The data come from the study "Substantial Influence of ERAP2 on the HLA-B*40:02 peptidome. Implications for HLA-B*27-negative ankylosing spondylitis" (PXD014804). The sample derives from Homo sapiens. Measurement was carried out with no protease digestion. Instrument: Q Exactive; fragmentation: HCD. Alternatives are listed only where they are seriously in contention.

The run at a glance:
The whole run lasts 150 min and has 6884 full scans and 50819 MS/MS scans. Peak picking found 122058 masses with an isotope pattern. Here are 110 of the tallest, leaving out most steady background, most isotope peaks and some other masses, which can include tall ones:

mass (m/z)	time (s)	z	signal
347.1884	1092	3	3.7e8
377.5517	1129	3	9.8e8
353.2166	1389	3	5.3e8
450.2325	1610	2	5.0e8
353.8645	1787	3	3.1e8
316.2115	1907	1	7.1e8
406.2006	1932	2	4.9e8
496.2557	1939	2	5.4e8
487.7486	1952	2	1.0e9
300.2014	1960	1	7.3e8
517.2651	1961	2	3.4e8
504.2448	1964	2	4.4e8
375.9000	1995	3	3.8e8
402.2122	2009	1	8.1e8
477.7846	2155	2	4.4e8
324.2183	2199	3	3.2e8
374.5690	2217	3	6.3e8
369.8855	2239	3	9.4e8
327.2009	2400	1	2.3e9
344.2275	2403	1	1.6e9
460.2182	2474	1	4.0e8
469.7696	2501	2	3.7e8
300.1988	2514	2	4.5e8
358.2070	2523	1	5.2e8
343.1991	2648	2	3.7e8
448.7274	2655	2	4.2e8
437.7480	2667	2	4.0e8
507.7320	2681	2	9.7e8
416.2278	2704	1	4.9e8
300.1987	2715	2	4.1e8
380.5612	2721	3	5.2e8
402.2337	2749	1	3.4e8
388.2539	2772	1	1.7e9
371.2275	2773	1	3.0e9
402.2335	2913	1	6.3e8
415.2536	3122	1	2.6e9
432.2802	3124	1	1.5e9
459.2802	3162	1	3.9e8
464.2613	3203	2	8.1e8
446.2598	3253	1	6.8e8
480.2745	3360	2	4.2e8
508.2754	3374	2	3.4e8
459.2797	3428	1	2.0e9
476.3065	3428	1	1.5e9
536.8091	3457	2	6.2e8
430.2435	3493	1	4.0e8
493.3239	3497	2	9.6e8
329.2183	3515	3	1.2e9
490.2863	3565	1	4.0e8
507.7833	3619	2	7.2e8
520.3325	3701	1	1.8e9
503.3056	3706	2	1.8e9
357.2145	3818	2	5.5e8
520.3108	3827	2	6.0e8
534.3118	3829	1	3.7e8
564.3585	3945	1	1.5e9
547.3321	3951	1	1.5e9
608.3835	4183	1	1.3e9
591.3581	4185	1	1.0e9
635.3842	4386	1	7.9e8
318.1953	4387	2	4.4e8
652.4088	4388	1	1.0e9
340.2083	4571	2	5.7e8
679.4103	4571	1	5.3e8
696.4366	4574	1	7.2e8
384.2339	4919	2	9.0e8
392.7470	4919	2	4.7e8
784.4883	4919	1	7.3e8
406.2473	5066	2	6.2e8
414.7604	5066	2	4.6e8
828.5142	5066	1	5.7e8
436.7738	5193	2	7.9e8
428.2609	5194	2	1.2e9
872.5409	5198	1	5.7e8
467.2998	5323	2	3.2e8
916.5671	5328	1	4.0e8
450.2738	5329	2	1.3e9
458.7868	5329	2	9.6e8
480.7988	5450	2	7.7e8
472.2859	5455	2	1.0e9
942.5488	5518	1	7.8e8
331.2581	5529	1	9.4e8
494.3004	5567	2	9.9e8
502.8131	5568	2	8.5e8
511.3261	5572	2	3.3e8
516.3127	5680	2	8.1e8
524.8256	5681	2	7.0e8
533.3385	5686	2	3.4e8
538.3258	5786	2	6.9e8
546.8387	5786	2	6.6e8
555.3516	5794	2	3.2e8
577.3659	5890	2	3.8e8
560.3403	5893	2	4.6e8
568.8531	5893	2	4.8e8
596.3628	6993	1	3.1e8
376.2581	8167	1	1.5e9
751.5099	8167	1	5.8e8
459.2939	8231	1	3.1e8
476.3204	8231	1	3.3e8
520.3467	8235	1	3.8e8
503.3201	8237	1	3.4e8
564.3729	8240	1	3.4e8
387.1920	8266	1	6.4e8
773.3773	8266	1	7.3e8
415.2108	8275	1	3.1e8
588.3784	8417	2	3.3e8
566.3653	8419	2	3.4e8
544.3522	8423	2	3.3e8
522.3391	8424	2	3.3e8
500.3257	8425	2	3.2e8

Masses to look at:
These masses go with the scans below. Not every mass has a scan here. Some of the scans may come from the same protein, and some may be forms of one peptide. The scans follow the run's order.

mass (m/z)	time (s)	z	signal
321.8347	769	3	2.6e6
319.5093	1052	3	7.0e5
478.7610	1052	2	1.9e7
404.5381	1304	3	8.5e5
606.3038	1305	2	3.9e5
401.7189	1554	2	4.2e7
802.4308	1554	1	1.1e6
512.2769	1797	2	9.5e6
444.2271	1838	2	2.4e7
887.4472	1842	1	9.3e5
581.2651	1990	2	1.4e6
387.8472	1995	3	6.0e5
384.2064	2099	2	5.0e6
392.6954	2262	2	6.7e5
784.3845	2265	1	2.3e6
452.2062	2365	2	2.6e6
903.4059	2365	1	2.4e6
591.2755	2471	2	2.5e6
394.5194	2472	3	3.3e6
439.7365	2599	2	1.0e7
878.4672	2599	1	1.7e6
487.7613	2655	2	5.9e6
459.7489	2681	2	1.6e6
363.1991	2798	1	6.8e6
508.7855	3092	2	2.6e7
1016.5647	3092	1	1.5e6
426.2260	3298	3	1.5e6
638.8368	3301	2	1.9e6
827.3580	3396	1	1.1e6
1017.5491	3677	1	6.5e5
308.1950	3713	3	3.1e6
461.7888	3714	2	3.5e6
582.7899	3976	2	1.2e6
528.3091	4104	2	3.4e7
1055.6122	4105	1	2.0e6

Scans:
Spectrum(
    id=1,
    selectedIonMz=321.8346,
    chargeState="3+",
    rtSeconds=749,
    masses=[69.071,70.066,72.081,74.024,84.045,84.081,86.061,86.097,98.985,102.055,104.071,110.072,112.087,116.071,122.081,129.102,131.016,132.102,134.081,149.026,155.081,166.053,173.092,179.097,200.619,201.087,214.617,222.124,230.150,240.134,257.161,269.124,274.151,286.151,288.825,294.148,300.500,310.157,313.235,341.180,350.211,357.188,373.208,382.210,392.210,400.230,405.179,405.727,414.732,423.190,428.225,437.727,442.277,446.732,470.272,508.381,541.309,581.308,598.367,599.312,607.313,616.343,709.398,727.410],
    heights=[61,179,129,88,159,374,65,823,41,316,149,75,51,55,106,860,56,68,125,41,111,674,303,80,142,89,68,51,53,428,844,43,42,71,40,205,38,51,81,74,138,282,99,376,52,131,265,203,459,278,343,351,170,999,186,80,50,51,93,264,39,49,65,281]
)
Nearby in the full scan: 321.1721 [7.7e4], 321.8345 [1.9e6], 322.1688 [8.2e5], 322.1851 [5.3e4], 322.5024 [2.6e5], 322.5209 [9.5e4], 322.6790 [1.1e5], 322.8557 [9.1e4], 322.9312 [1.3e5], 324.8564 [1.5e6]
First choice: AERAIEKM[+15.9949]
Assignment confidence: 99%
Source protein: Polyadenylate-binding protein 1 (PABPC1, P11940)
Assigned peaks: 446.732 y7++; 86.097 Imm-L/I; 166.053 y1; 414.732 y7-CH4SO++; 382.210 y6++; 84.081 Imm-K-NH3; 437.727 y7-H2O++; 428.225 b4; 102.055 Imm-E; 173.092 a2; 357.188 b3; 423.190 y3; 405.179 y3-H2O; 294.148 y2; 470.272 internal ERAI; 84.045 Imm-E-H2O; 350.211 y6-CH4SO++; 400.230 a4; 373.208 y6-H2O++; 201.087 b2; 179.097 b3++; 286.151 internal ER; 214.617 b4++; 230.150 y2-CH4SO; 112.087 Imm-R-NH3; 541.309 b5; 607.313 y5

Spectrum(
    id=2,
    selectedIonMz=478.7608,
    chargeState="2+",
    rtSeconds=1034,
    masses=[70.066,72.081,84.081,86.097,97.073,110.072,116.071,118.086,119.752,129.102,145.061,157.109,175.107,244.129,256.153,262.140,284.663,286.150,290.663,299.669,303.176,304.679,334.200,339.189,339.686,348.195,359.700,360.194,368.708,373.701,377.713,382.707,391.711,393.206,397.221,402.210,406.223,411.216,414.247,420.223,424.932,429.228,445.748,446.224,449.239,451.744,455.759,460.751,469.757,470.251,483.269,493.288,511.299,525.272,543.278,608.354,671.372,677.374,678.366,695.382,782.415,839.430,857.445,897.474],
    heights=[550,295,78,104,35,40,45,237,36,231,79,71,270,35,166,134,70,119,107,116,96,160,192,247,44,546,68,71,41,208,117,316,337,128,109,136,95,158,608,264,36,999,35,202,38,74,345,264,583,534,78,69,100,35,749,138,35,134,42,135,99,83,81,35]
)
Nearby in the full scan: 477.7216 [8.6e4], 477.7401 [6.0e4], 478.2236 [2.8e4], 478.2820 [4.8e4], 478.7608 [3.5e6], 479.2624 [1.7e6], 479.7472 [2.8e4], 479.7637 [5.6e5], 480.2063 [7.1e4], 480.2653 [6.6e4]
First choice: REKPPSSGV
Assignment confidence: 99%
Source protein: Elongin-A (ELOA, Q14241)
Assigned peaks: 543.278 y6; 414.247 b3; 469.757 precursor-H2O++; 70.066 Imm-P; 348.195 b6++; 470.251 precursor-NH3++; 391.711 b7++; 382.707 b7-H2O++; 72.081 Imm-V; 175.107 y2; 420.223 b8++; 339.189 b6-H2O++; 118.086 y1; 446.224 y5; 256.153 b4++; 304.679 b5++; 411.216 b8-H2O++; 608.354 b5; 695.382 b6; 677.374 b6-H2O; 262.140 y3; 286.150 b2; 397.221 b3-NH3; 511.299 b4; 782.415 b7; 839.430 b8; 145.061 internal SG; 84.081 Imm-K-NH3; 493.288 b4-H2O; 339.686 b6-NH3++; 525.272 y6-H2O; 244.129 y3-H2O; 671.372 y7

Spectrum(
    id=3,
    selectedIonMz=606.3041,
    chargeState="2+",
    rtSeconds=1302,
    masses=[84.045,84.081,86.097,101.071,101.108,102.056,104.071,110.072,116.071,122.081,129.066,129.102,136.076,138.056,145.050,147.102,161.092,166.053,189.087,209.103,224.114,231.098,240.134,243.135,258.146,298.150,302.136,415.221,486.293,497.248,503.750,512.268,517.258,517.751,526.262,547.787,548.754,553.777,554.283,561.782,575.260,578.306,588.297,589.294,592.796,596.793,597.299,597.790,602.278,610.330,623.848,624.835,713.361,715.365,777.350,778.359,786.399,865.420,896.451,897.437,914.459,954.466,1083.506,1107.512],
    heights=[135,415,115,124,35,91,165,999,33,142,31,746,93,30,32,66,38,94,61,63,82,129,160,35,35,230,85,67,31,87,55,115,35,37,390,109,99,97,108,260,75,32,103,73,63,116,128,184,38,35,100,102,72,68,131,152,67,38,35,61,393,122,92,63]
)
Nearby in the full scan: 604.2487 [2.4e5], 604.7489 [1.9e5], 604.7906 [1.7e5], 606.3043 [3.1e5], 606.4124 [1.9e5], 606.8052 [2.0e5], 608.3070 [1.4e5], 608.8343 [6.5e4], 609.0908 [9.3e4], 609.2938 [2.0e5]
First choice: KESQELAQHAA
Assignment confidence: 99%
Source protein: N-acetylneuraminate lyase (NPL, Q9BXD5)
Assigned peaks: 110.072 Imm-H; 84.081 Imm-K-NH3; 914.459 b8; 526.262 b9++; 561.782 b10++; 298.150 y3; 597.790 precursor-NH3++; 240.134 b2-H2O; 84.045 Imm-E-H2O; 597.299 precursor-H2O++; 101.071 Imm-Q; 954.466 y9; 86.097 Imm-L/I; 1083.506 y10; 102.056 Imm-E; 497.248 y5; 715.365 b6; 786.399 b7; 209.103 internal HA; 897.437 b8-NH3; 161.092 y2; 602.278 b5; 517.751 b9-NH3++; 258.146 b2; 243.135 internal EL; 896.451 b8-H2O; 610.330 y6; 101.108 a1; 517.258 b9-H2O++

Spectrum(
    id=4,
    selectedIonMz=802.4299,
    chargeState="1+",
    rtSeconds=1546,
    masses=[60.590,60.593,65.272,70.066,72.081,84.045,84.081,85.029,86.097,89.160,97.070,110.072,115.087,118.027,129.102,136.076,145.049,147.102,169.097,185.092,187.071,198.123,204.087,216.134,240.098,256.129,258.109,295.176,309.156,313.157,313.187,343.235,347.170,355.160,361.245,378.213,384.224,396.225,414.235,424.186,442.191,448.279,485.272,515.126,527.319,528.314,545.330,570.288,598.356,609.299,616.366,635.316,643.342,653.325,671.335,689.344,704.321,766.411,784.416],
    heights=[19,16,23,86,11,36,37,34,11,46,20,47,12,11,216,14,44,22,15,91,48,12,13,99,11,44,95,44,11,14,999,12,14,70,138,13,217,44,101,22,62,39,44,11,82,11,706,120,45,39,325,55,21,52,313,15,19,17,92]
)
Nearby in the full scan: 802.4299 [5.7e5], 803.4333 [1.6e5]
First choice: GEAPSKTL
Assignment confidence: 99%
Source protein: PRELI domain-containing protein 1, mitochondrial (PRELID1, Q9Y255)
Assigned peaks: 313.187 internal PSK; 545.330 y5; 616.366 y6; 671.335 b7; 384.224 internal APSK; 361.245 y3; 570.288 b6; 414.235 internal PSKT; 216.134 internal SK; 258.109 b3; 784.416 precursor-H2O; 185.092 internal PS; 70.066 Imm-P; 527.319 y5-H2O; 355.160 b4; 442.191 b5; 653.325 b7-H2O; 187.071 b2; 598.356 y6-H2O; 295.176 internal PSK-H2O; 256.129 internal APS; 448.279 y4; 84.081 Imm-K-NH3; 84.045 Imm-E-H2O; 424.186 b5-H2O; 643.342 a7; 169.097 internal AP; 198.123 internal SK-H2O; 343.235 y3-H2O; 86.097 Imm-L/I

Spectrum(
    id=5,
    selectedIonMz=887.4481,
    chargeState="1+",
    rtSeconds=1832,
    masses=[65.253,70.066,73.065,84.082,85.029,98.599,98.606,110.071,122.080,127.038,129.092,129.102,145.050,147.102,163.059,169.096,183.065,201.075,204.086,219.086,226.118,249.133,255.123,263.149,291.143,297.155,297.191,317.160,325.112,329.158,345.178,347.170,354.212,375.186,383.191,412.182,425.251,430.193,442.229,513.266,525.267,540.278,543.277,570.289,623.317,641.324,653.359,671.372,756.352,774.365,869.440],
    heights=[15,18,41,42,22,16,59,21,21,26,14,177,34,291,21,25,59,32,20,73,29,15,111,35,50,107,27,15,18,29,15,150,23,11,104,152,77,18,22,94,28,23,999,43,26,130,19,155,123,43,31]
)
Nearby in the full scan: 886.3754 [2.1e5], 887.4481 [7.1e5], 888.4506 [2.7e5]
First choice: SEKPAGADL
Assignment confidence: 99%
Source protein: Elongin-A (ELOA, Q14241)
Assigned peaks: 543.277 y6; 671.372 y7; 412.182 internal PAGAD; 641.324 b7; 756.352 b8; 297.155 internal PAGA; 513.266 b5; 570.289 b6; 84.082 Imm-K-NH3; 869.440 precursor-H2O; 226.118 internal PAG; 525.267 y6-H2O; 297.191 internal KPA; 623.317 b7-H2O; 169.096 internal PA; 354.212 internal KPAG; 442.229 b4; 653.359 y7-H2O; 70.066 Imm-P; 345.178 b3; 375.186 y4

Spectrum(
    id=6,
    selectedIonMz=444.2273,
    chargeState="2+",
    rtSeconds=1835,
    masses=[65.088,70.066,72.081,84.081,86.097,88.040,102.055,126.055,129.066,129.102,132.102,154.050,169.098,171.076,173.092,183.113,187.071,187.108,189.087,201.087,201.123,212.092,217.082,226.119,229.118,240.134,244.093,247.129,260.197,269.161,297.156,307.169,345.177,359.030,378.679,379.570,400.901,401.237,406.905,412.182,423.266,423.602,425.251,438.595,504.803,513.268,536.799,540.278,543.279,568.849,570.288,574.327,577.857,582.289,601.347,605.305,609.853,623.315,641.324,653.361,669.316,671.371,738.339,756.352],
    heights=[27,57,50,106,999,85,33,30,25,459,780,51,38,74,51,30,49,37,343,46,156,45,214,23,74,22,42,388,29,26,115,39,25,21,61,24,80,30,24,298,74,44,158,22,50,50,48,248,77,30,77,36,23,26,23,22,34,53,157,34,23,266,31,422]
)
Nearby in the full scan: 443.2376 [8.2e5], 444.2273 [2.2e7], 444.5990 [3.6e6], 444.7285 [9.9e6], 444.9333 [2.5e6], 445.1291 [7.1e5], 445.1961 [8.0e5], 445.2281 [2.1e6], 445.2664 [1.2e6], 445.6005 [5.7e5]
The same neutral mass as scan 5, in a different charge state and at about the same time. The peaks in common include scan 5's b3, b5, b6, b7, b8, y6 and y7.
First choice: SEKPAGADL
Assignment confidence: 99%
Source protein: Elongin-A (ELOA, Q14241)
Assigned peaks: 86.097 Imm-L/I; 132.102 y1; 756.352 b8; 247.129 y2; 189.087 a2; 412.182 internal PAGAD; 671.371 y7; 217.082 b2; 641.324 b7; 297.156 internal PAGA; 84.081 Imm-K-NH3; 88.040 Imm-D; 570.288 b6; 543.279 y6; 229.118 y2-H2O; 378.679 b8++; 70.066 Imm-P; 623.315 b7-H2O; 513.268 b5; 187.071 internal AD; 244.093 internal GAD; 169.098 internal PA; 653.361 y7-H2O; 102.055 Imm-E; 738.339 b8-H2O; 345.177 b3; 129.066 internal AG; 226.119 internal PAG

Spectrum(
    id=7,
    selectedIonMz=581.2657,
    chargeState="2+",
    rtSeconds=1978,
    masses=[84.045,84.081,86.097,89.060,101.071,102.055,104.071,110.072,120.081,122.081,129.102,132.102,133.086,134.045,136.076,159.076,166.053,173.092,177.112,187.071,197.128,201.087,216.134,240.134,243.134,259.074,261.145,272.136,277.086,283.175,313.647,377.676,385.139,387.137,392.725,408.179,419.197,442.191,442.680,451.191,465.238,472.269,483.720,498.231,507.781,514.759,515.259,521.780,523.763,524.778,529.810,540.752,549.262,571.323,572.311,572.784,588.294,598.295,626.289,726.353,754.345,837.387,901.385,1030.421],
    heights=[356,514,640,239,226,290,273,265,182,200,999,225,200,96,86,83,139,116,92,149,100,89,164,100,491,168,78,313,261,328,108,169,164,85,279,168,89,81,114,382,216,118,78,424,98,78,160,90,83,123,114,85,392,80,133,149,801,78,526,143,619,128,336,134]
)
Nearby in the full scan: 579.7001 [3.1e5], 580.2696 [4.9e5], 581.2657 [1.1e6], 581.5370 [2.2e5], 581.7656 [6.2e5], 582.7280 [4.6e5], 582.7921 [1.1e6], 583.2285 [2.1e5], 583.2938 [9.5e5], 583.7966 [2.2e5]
First choice: RDPEQQM[+15.9949]EL
Assignment confidence: 99%
Source protein: Low-density lipoprotein receptor class A domain-containing protein 4 (LDLRAD4, O15165)
Assigned peaks: 86.097 Imm-L/I; 754.345 b6; 626.289 b5; 243.134 y2-H2O; 498.231 b4; 549.262 precursor-CH4SO++; 451.191 b7++; 84.045 Imm-E-H2O; 901.385 b7; 272.136 b2; 102.055 Imm-E; 101.071 Imm-Q; 132.102 y1; 377.676 b6++; 408.179 y3; 726.353 a6; 1030.421 b8; 837.387 b7-CH4SO; 442.680 b7-NH3++; 313.647 b5++; 442.191 b7-H2O++; 598.295 a5; 261.145 y2

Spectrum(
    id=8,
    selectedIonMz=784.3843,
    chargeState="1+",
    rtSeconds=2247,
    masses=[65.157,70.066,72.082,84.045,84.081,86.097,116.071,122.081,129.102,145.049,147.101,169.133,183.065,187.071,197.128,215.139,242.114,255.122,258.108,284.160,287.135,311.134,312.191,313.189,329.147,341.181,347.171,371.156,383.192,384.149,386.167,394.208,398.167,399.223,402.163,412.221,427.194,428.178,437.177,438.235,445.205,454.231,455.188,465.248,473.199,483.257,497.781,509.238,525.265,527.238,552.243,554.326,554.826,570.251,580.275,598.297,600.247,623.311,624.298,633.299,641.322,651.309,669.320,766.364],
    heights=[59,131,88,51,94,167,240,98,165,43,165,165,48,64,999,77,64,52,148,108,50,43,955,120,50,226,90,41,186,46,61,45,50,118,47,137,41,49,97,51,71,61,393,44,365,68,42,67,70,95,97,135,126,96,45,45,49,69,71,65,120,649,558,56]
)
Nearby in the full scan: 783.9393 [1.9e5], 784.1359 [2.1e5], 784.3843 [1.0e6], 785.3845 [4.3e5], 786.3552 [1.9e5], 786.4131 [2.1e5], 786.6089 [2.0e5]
First choice: GEAAGSPVP
Assignment confidence: 99%
Source protein: Bcl-2-like protein 12 (BCL2L12, Q9HB09)
Assigned peaks: 197.128 y2-H2O; 312.191 y3; 651.309 b8-H2O; 669.320 b8; 455.188 b6-H2O; 473.199 b6; 116.071 y1; 341.181 internal GSPV; 258.108 b3; 70.066 Imm-P; 641.322 a8; 399.223 y4; 284.160 internal SPV; 552.243 b7-H2O; 570.251 b7; 72.082 Imm-V; 215.139 y2; 445.205 a6; 242.114 internal GSP; 187.071 b2; 386.167 b5; 84.045 Imm-E-H2O; 438.235 y5-H2O; 329.147 b4; 287.135 internal AAGS; 311.134 b4-H2O

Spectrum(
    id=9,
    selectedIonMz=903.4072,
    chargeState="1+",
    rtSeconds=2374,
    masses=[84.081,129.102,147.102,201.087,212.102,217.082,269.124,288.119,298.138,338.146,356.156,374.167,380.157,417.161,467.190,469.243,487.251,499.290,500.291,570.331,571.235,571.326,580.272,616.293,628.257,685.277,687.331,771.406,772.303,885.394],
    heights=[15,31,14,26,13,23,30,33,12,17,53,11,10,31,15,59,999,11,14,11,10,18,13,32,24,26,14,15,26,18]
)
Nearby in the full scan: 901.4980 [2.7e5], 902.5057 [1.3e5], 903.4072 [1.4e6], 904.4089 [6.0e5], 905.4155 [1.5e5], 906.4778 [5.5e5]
First choice: SEAEPGGGSL
Assignment confidence: 99%
Source protein: Eukaryotic peptide chain release factor GTP-binding subunit ERF3A (GSPT1, P15170)
Assigned peaks: 487.251 y6; 469.243 y6-H2O; 356.156 internal PGGGS; 288.119 b3; 616.293 y7; 417.161 b4; 269.124 internal PGGG; 685.277 b8; 201.087 internal EA; 772.303 b9; 628.257 b7; 217.082 b2; 885.394 precursor-H2O; 687.331 y8; 212.102 internal PGG; 298.138 internal AEP; 571.235 b6

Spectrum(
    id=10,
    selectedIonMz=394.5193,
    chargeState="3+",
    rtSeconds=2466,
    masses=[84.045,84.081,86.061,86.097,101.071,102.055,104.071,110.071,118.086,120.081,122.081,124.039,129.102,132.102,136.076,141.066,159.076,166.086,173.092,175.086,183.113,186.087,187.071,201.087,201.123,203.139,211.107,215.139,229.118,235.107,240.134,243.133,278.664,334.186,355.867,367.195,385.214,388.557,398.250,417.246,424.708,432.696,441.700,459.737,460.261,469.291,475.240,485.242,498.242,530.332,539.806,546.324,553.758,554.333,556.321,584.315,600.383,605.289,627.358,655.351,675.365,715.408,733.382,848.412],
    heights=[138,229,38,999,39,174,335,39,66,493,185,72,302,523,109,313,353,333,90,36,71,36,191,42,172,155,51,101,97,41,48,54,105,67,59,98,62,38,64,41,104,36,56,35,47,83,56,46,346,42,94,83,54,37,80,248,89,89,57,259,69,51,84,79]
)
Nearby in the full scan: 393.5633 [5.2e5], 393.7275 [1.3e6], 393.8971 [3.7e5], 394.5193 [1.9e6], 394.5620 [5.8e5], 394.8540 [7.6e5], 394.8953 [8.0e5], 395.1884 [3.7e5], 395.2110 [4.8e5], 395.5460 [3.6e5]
First choice: GEFDKDRDSI
Assignment confidence: 99%
Source protein: Ubiquitin carboxyl-terminal hydrolase 33 (USP33, Q8TEY7)
Assigned peaks: 86.097 Imm-L/I; 132.102 y1; 120.081 Imm-F; 159.076 a2; 498.242 y8++; 84.081 Imm-K-NH3; 187.071 b2; 102.055 Imm-E; 201.123 y2-H2O; 84.045 Imm-E-H2O; 424.708 y7++; 367.195 y6++; 605.289 y5; 733.382 y6; 848.412 y7; 553.758 y9-H2O++

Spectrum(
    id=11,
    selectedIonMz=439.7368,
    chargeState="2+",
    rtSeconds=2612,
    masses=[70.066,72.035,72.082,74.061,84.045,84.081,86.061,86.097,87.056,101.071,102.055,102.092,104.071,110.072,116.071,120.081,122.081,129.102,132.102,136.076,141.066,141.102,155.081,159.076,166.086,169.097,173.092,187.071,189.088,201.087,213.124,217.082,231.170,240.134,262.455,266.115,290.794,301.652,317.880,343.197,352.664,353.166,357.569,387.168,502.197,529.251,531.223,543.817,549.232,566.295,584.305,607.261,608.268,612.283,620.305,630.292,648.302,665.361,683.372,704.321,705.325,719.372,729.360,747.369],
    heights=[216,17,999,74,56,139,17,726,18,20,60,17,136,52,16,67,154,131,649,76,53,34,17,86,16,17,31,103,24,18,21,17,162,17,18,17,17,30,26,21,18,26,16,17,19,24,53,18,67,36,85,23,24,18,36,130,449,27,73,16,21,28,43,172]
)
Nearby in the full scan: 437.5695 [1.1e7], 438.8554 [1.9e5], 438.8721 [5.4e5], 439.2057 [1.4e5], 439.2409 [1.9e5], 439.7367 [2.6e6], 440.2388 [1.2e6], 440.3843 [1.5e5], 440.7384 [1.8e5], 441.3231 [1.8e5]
First choice: KDM[+15.9949]GTVVL
Assignment confidence: 90%
Source protein: Eukaryotic peptide chain release factor GTP-binding subunit ERF3A (GSPT1, P15170) (or a close relative)
Assigned peaks: 72.082 Imm-V; 86.097 Imm-L/I; 132.102 y1; 648.302 b6; 747.369 b7; 231.170 y2; 84.081 Imm-K-NH3; 630.292 b6-H2O; 159.076 internal GT; 584.305 b6-CH4SO; 74.061 Imm-T; 683.372 b7-CH4SO; 549.232 b5; 141.066 internal GT-H2O; 531.223 b5-H2O; 729.360 b7-H2O; 620.305 a6; 719.372 a7; 266.115 b5-H2O++

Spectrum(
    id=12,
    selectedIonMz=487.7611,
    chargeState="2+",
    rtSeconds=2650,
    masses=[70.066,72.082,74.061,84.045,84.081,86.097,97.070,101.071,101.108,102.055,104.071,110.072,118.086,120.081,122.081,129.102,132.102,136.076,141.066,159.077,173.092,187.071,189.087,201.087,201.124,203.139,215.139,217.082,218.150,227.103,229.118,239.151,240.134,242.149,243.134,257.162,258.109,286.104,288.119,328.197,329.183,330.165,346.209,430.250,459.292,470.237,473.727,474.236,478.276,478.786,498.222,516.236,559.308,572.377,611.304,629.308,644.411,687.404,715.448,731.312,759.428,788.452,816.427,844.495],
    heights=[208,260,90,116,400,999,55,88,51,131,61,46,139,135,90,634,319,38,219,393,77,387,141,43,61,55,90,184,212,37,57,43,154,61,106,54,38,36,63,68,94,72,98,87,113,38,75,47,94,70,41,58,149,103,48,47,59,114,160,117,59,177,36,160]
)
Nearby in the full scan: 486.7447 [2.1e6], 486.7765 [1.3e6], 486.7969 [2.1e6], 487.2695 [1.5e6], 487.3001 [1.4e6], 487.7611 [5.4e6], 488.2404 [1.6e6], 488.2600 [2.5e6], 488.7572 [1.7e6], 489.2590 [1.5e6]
First choice: GETDLIQKA
Assignment confidence: 99%
Source protein: Leucine-rich PPR motif-containing protein, mitochondrial (LRPPRC, P42704)
Assigned peaks: 86.097 Imm-L/I; 84.081 Imm-K-NH3; 159.077 a2; 187.071 b2; 218.150 y2; 788.452 y7; 102.055 Imm-E; 84.045 Imm-E-H2O; 687.404 y6; 459.292 y4; 572.377 y5; 346.209 y3; 329.183 y3-NH3; 74.061 Imm-T; 101.071 Imm-Q; 330.165 internal TDL; 328.197 y3-H2O; 288.119 b3; 201.124 y2-NH3; 101.108 Imm-K; 611.304 b6-H2O; 629.308 b6; 498.222 b5-H2O

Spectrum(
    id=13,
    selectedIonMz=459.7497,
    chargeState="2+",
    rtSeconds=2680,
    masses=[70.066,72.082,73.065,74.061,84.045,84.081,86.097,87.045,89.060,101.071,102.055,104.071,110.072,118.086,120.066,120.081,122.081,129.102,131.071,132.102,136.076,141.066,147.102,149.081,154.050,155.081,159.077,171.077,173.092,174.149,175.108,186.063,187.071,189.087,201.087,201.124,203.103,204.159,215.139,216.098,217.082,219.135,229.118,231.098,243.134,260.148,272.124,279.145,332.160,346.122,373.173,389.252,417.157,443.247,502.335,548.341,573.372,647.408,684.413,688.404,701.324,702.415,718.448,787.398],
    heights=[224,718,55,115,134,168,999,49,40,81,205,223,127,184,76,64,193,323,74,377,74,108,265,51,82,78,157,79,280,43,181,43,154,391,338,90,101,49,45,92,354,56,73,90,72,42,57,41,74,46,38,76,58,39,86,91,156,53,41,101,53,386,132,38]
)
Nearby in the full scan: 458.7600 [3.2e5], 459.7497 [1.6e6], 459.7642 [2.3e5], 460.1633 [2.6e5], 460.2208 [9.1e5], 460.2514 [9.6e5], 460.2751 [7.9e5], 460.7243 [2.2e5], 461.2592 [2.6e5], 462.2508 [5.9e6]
First choice: SEEAIRTL
Assignment confidence: 99%
Source protein: Superkiller complex protein 3 (SKIC3, Q6PGP7)
Assigned peaks: 86.097 Imm-L/I; 189.087 a2; 702.415 y6; 132.102 y1; 217.082 b2; 102.055 Imm-E; 573.372 y5; 84.045 Imm-E-H2O; 74.061 Imm-T; 502.335 y4; 389.252 y3; 346.122 b3; 215.139 y2-H2O; 787.398 b7

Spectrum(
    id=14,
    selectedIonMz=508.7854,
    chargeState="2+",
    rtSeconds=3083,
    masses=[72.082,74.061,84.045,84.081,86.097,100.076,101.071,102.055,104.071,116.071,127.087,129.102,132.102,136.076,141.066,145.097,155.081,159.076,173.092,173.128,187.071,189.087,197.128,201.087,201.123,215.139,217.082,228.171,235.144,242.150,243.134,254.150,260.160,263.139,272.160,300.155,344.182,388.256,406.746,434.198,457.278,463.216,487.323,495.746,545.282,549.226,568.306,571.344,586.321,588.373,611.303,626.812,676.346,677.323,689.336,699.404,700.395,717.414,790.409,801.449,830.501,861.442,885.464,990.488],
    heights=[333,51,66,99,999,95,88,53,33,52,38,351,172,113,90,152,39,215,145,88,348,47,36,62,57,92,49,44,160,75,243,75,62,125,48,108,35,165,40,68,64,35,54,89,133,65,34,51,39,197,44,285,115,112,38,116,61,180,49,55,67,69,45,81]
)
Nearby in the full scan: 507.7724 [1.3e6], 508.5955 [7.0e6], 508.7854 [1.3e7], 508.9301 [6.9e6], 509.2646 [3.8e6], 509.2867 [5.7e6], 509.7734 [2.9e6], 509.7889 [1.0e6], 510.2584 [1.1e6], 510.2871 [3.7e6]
First choice: GEIETVKQL
Assignment confidence: 99%
Source protein: Leucine-rich PPR motif-containing protein, mitochondrial (LRPPRC, P42704)
Assigned peaks: 86.097 Imm-L/I; 187.071 b2; 72.082 Imm-V; 243.134 y2-NH3; 159.076 a2; 588.373 y5; 717.414 y6; 132.102 y1; 388.256 y3; 699.404 y6-H2O; 300.155 b3; 84.081 Imm-K-NH3; 101.071 Imm-Q; 173.128 internal TV-CO; 242.150 y2-H2O; 830.501 y7; 84.045 Imm-E-H2O; 457.278 internal TVKQ; 260.160 y2; 201.123 internal TV; 487.323 y4; 102.055 Imm-E; 571.344 y5-NH3; 74.061 Imm-T; 272.160 a3; 885.464 b8; 228.171 internal VK; 611.303 b6-H2O; 406.746 y7-H2O++; 344.182 internal IET

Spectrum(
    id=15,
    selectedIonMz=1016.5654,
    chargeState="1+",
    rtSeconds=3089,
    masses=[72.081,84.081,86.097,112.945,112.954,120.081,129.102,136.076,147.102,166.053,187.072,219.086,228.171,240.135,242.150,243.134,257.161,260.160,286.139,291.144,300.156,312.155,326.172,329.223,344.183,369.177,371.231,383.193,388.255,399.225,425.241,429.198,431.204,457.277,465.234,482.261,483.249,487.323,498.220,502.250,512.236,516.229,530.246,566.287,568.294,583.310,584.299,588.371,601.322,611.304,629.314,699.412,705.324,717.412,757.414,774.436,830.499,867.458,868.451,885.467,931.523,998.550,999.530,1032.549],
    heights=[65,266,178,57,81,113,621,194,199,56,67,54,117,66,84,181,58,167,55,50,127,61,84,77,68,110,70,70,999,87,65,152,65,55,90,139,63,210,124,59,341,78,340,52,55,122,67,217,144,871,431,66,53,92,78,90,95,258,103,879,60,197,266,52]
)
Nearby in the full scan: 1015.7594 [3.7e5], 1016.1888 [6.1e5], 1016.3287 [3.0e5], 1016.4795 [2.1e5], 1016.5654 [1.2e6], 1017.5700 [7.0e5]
Same neutral mass as scan 14, in a different charge state and at about the same time. Shared peaks include scan 14's b3, b8, y2, y3, y4, y5, y6 and y7.
First choice: GEIETVKQL
Assignment confidence: 99%
Source protein: Leucine-rich PPR motif-containing protein, mitochondrial (LRPPRC, P42704)
Assigned peaks: 388.255 y3; 885.467 b8; 611.304 b6-H2O; 629.314 b6; 512.236 b5-H2O; 530.246 b5; 84.081 Imm-K-NH3; 999.530 precursor-NH3; 867.458 b8-H2O; 588.371 y5; 487.323 y4; 998.550 precursor-H2O; 243.134 internal EI; 86.097 Imm-L/I; 260.160 y2; 429.198 b4; 601.322 a6; 300.156 b3; 228.171 internal VK; 830.499 y7; 717.412 y6; 242.150 y2-H2O; 326.172 internal IET-H2O; 757.414 b7; 344.183 internal IET; 187.072 b2; 72.081 Imm-V; 502.250 a5; 257.161 internal KQ; 457.277 internal TVKQ

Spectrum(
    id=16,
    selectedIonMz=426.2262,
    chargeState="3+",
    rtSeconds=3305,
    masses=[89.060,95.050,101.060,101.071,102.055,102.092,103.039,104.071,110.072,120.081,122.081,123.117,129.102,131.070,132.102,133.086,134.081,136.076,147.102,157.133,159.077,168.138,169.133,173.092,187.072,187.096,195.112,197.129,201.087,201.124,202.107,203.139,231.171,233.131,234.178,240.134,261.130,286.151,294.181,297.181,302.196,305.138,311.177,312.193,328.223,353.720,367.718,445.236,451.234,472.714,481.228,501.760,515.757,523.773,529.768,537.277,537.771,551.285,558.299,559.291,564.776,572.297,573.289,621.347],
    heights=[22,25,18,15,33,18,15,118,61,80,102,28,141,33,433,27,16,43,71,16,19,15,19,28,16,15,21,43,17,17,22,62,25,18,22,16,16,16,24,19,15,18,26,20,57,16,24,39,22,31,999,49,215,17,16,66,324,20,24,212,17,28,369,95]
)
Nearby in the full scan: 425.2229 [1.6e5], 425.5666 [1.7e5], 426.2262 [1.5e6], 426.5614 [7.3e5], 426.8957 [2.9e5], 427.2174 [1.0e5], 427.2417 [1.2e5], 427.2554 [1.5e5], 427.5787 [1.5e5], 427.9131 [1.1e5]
First choice: REFQREDIAL
Assignment confidence: 90%
Source protein: Neutrophil cytosol factor 4 (NCF4, Q15080)
Assigned peaks: 481.228 b7++; 132.102 y1; 573.289 b9++; 537.771 b8++; 120.081 Imm-F; 203.139 y2; 102.055 Imm-E; 472.714 b7-NH3++; 564.776 b9-NH3++; 286.151 b2; 101.071 Imm-Q

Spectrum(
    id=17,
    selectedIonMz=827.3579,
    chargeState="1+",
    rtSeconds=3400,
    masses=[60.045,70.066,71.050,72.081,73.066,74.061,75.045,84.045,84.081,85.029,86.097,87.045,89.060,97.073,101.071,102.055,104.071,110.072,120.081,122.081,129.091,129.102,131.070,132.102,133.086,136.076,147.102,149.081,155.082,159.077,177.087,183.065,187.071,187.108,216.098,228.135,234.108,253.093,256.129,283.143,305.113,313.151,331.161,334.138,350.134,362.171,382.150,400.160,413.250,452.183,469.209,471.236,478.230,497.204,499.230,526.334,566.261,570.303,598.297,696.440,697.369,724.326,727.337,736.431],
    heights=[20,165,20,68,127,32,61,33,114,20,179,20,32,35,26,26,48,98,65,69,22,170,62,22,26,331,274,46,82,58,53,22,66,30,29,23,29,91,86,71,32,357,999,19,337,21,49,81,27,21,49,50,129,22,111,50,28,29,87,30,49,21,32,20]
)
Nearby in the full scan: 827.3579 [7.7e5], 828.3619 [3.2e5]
First choice: GEYFPGTG
Assignment confidence: 99%
Source protein: Histone deacetylase 2 (HDAC2, Q92769) (or a close relative)
Assigned peaks: 331.161 y4; 313.151 y4-H2O; 350.134 b3; 136.076 Imm-Y; 70.066 Imm-P; 478.230 y5; 256.129 internal PGT; 155.082 internal PG; 187.071 b2; 120.081 Imm-F; 159.077 a2; 177.087 y2; 469.209 a4; 84.045 Imm-E-H2O; 74.061 Imm-T; 216.098 y3-H2O; 234.108 y3; 102.055 Imm-E; 497.204 b4

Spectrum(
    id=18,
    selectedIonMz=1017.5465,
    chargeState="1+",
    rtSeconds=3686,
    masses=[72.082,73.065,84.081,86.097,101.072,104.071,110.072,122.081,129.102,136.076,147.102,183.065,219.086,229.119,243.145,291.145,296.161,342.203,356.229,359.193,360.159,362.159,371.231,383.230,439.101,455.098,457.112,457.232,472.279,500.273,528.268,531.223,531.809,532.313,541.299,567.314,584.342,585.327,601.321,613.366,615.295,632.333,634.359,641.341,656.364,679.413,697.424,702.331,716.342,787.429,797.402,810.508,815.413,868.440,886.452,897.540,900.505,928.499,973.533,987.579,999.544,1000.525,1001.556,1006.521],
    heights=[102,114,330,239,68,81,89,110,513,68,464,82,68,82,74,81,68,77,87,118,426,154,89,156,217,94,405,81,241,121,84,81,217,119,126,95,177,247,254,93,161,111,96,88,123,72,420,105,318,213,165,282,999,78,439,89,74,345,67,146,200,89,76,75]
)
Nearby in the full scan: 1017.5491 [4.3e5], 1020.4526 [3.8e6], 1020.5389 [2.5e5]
First choice: TEKLEDVAL
Assignment confidence: 99%
Source protein: Leucine-rich PPR motif-containing protein, mitochondrial (LRPPRC, P42704)
Assigned peaks: 815.413 b7; 886.452 b8; 84.081 Imm-K-NH3; 716.342 b6; 601.321 b5; 472.279 b4; 86.097 Imm-L/I; 999.544 precursor-H2O; 797.402 b7-H2O; 500.273 internal EKLE; 359.193 b3; 72.082 Imm-V; 371.231 internal EKL; 1000.525 precursor-NH3; 641.341 y6-H2O; 528.268 y5-H2O; 457.232 internal LEDV; 868.440 b8-H2O

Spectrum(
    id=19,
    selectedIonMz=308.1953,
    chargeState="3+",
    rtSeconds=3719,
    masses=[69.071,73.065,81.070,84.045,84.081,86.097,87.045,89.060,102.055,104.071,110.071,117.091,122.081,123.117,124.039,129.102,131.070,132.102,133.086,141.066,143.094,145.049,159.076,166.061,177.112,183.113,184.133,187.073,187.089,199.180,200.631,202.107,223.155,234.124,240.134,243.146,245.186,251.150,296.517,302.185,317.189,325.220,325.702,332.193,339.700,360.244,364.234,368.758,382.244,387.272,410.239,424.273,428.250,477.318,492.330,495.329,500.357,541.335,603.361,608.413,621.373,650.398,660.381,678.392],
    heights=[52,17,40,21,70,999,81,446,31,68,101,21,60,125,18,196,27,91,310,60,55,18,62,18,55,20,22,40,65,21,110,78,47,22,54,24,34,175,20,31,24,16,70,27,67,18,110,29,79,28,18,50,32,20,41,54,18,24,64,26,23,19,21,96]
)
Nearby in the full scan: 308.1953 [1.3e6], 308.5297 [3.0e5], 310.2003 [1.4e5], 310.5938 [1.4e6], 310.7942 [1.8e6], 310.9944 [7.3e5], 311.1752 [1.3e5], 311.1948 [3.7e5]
First choice: GEKILHIL
Assignment confidence: 99%
Source protein: Actin-related protein 10 (ACTR10, Q9NZ32)
Assigned peaks: 86.097 Imm-L/I; 364.234 y3-H2O; 110.071 Imm-H; 678.392 b6; 132.102 y1; 382.244 y3; 84.081 Imm-K-NH3; 339.700 b6++; 159.076 a2; 495.329 y4; 424.273 y7-H2O++; 492.330 internal KILH; 187.073 b2; 245.186 y2; 428.250 b4; 102.055 Imm-E; 368.758 y6++; 608.413 y5; 541.335 b5; 84.045 Imm-E-H2O; 660.381 b6-H2O; 477.318 y4-H2O; 650.398 a6; 360.244 y6-NH3++; 410.239 b4-H2O

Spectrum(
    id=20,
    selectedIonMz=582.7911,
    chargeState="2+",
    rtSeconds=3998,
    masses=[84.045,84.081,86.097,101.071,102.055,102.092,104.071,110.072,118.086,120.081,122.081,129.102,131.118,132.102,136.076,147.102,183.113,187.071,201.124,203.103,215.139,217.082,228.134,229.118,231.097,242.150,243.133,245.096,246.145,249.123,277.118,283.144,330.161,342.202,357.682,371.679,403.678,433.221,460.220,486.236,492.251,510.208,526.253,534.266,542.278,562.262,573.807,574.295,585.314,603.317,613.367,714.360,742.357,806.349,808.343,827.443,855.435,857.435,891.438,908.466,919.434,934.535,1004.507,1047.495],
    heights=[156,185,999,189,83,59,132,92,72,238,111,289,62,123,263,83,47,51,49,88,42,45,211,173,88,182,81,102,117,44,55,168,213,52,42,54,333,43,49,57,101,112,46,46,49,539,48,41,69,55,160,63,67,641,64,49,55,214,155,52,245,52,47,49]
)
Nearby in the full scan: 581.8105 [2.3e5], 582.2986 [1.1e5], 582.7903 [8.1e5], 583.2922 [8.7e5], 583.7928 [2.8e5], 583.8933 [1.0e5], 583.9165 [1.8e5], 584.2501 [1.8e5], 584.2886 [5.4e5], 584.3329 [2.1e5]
First choice: REFEPM[+15.9949]LQV
Assignment confidence: 99%
Source protein: DNA polymerase theta (POLQ, O75417)
Assigned peaks: 86.097 Imm-L/I; 806.349 b6; 562.262 b4; 403.678 b6++; 919.434 b7; 120.081 Imm-F; 330.161 b5++; 228.134 y2-H2O; 101.071 Imm-Q; 242.150 internal LQ; 229.118 y2-NH3; 84.045 Imm-E-H2O; 891.438 a7; 246.145 y2; 245.096 internal PM[+15.9949]; 102.055 Imm-E; 118.086 y1; 486.236 internal PM[+15.9949]LQ; 855.435 b7-CH4SO; 277.118 internal EF; 603.317 y5; 342.202 y3-NH3; 460.220 b7++; 1047.495 b8; 534.266 a4; 249.123 internal EF-CO; 433.221 b3

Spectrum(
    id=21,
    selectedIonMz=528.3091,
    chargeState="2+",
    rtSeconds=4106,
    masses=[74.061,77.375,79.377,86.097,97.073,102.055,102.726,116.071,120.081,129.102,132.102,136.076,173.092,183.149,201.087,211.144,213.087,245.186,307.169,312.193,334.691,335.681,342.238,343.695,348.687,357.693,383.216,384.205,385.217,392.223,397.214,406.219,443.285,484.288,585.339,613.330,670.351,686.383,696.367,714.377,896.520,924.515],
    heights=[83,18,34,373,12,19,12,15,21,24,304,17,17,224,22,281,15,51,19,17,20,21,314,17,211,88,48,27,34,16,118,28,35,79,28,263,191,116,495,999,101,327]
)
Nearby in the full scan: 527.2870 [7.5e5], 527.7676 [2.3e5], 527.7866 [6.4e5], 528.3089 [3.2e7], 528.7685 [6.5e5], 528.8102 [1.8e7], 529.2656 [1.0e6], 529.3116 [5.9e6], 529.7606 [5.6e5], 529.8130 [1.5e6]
First choice: REVVETPLL
Assignment confidence: 85%
Next best: VERDLTPLI (confidence 10%)
The evidence is split between these peptides.
Source protein: 26S proteasome regulatory subunit 7 (PSMC2, P35998)
Assigned peaks, taking the likeliest candidate: 714.377 b6; 696.367 b6-H2O; 86.097 Imm-L/I; 924.515 b8; 342.238 y3; 132.102 y1; 211.144 internal PL; 613.330 b5; 183.149 internal PL-CO; 348.687 b6-H2O++; 397.214 b7-H2O++; 686.383 a6; 896.520 a8; 357.693 b6++; 74.061 Imm-T; 484.288 b4; 245.186 y2; 443.285 y4; 385.217 b3; 406.219 b7++; 585.339 a5; 102.055 Imm-E; 307.169 b5++; 312.193 internal TPL

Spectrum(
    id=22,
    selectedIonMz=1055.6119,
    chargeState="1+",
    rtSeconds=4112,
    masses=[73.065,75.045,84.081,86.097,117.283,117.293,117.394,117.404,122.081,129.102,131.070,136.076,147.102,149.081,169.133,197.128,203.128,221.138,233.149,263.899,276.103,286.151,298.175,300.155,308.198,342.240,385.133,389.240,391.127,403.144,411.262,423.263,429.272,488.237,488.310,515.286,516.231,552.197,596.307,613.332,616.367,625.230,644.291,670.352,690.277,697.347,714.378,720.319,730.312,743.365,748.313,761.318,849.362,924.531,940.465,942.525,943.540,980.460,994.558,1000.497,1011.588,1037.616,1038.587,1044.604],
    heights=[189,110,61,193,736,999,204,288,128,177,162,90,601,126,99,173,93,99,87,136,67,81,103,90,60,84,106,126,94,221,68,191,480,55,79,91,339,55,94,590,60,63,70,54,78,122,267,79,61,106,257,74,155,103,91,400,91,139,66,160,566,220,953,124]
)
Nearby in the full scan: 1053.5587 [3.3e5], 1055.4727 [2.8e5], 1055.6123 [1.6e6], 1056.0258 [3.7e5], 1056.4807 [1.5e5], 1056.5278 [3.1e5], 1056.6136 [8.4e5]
First choice: VERDLTPLI
Assignment confidence: 45%
Next best: REVVETPLL (confidence 40%)
The evidence is split between these peptides.
Assigned peaks, taking the likeliest candidate: 1038.587 precursor-NH3; 613.332 b5; 714.378 b6; 1037.616 precursor-H2O; 86.097 Imm-L/I; 697.347 b6-NH3; 924.531 b8; 596.307 b5-NH3; 342.240 y3

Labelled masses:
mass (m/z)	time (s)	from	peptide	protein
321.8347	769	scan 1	AERAIEKM[+15.9949]	PABPC1
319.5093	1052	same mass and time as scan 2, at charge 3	REKPPSSGV	ELOA
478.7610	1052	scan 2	REKPPSSGV	ELOA
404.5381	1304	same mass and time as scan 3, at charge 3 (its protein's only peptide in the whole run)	KESQELAQHAA	NPL (rests on one peptide)
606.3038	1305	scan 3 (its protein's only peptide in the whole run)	KESQELAQHAA	NPL (rests on one peptide)
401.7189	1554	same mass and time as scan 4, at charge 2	GEAPSKTL	PRELID1
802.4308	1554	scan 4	GEAPSKTL	PRELID1
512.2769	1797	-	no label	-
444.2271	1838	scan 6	SEKPAGADL	ELOA
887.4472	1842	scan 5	SEKPAGADL	ELOA
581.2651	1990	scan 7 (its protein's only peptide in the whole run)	RDPEQQM[+15.9949]EL	LDLRAD4 (rests on one peptide)
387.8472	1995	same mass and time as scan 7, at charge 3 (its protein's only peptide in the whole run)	RDPEQQM[+15.9949]EL	LDLRAD4 (rests on one peptide)
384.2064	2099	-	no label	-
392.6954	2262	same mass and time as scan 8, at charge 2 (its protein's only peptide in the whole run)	GEAAGSPVP	BCL2L12 (rests on one peptide)
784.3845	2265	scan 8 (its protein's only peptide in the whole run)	GEAAGSPVP	BCL2L12 (rests on one peptide)
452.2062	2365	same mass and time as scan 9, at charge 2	SEAEPGGGSL	GSPT1
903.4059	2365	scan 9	SEAEPGGGSL	GSPT1
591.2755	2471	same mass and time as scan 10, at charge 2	GEFDKDRDSI	USP33
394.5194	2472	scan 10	GEFDKDRDSI	USP33
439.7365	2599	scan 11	KDM[+15.9949]GTVVL	GSPT1 (or a close relative)
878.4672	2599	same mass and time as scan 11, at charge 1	KDM[+15.9949]GTVVL	GSPT1 (or a close relative)
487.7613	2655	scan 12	GETDLIQKA	LRPPRC
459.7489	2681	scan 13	SEEAIRTL	SKIC3
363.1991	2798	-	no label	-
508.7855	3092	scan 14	GEIETVKQL	LRPPRC
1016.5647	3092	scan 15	GEIETVKQL	LRPPRC
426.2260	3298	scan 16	REFQREDIAL	NCF4
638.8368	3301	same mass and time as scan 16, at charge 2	REFQREDIAL	NCF4
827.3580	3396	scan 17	GEYFPGTG	HDAC2 (or a close relative)
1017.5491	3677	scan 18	TEKLEDVAL	LRPPRC
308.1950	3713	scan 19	GEKILHIL	ACTR10
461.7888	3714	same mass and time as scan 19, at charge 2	GEKILHIL	ACTR10
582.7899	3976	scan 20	REFEPM[+15.9949]LQV	POLQ
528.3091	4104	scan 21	REVVETPLL	PSMC2
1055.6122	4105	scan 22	VERDLTPLI (only a guess)	-

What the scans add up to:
- Scans 2, 5 and 6: 2 peptides of Elongin-A (ELOA, Q14241). These scans cover residues 290-298 and 462-470 of its 772 residues.
- Scans 9 and 11: 2 peptides of Eukaryotic peptide chain release factor GTP-binding subunit ERF3A (GSPT1, P15170). These scans cover residues 28-37 and 311-318 of its 499 residues. 1 of the peptides could also come from a close relative.
- Scans 12, 14, 15 and 18: 3 peptides of Leucine-rich PPR motif-containing protein, mitochondrial (LRPPRC, P42704). These scans cover residues 347-355, 800-808 and 869-877 of its 1394 residues.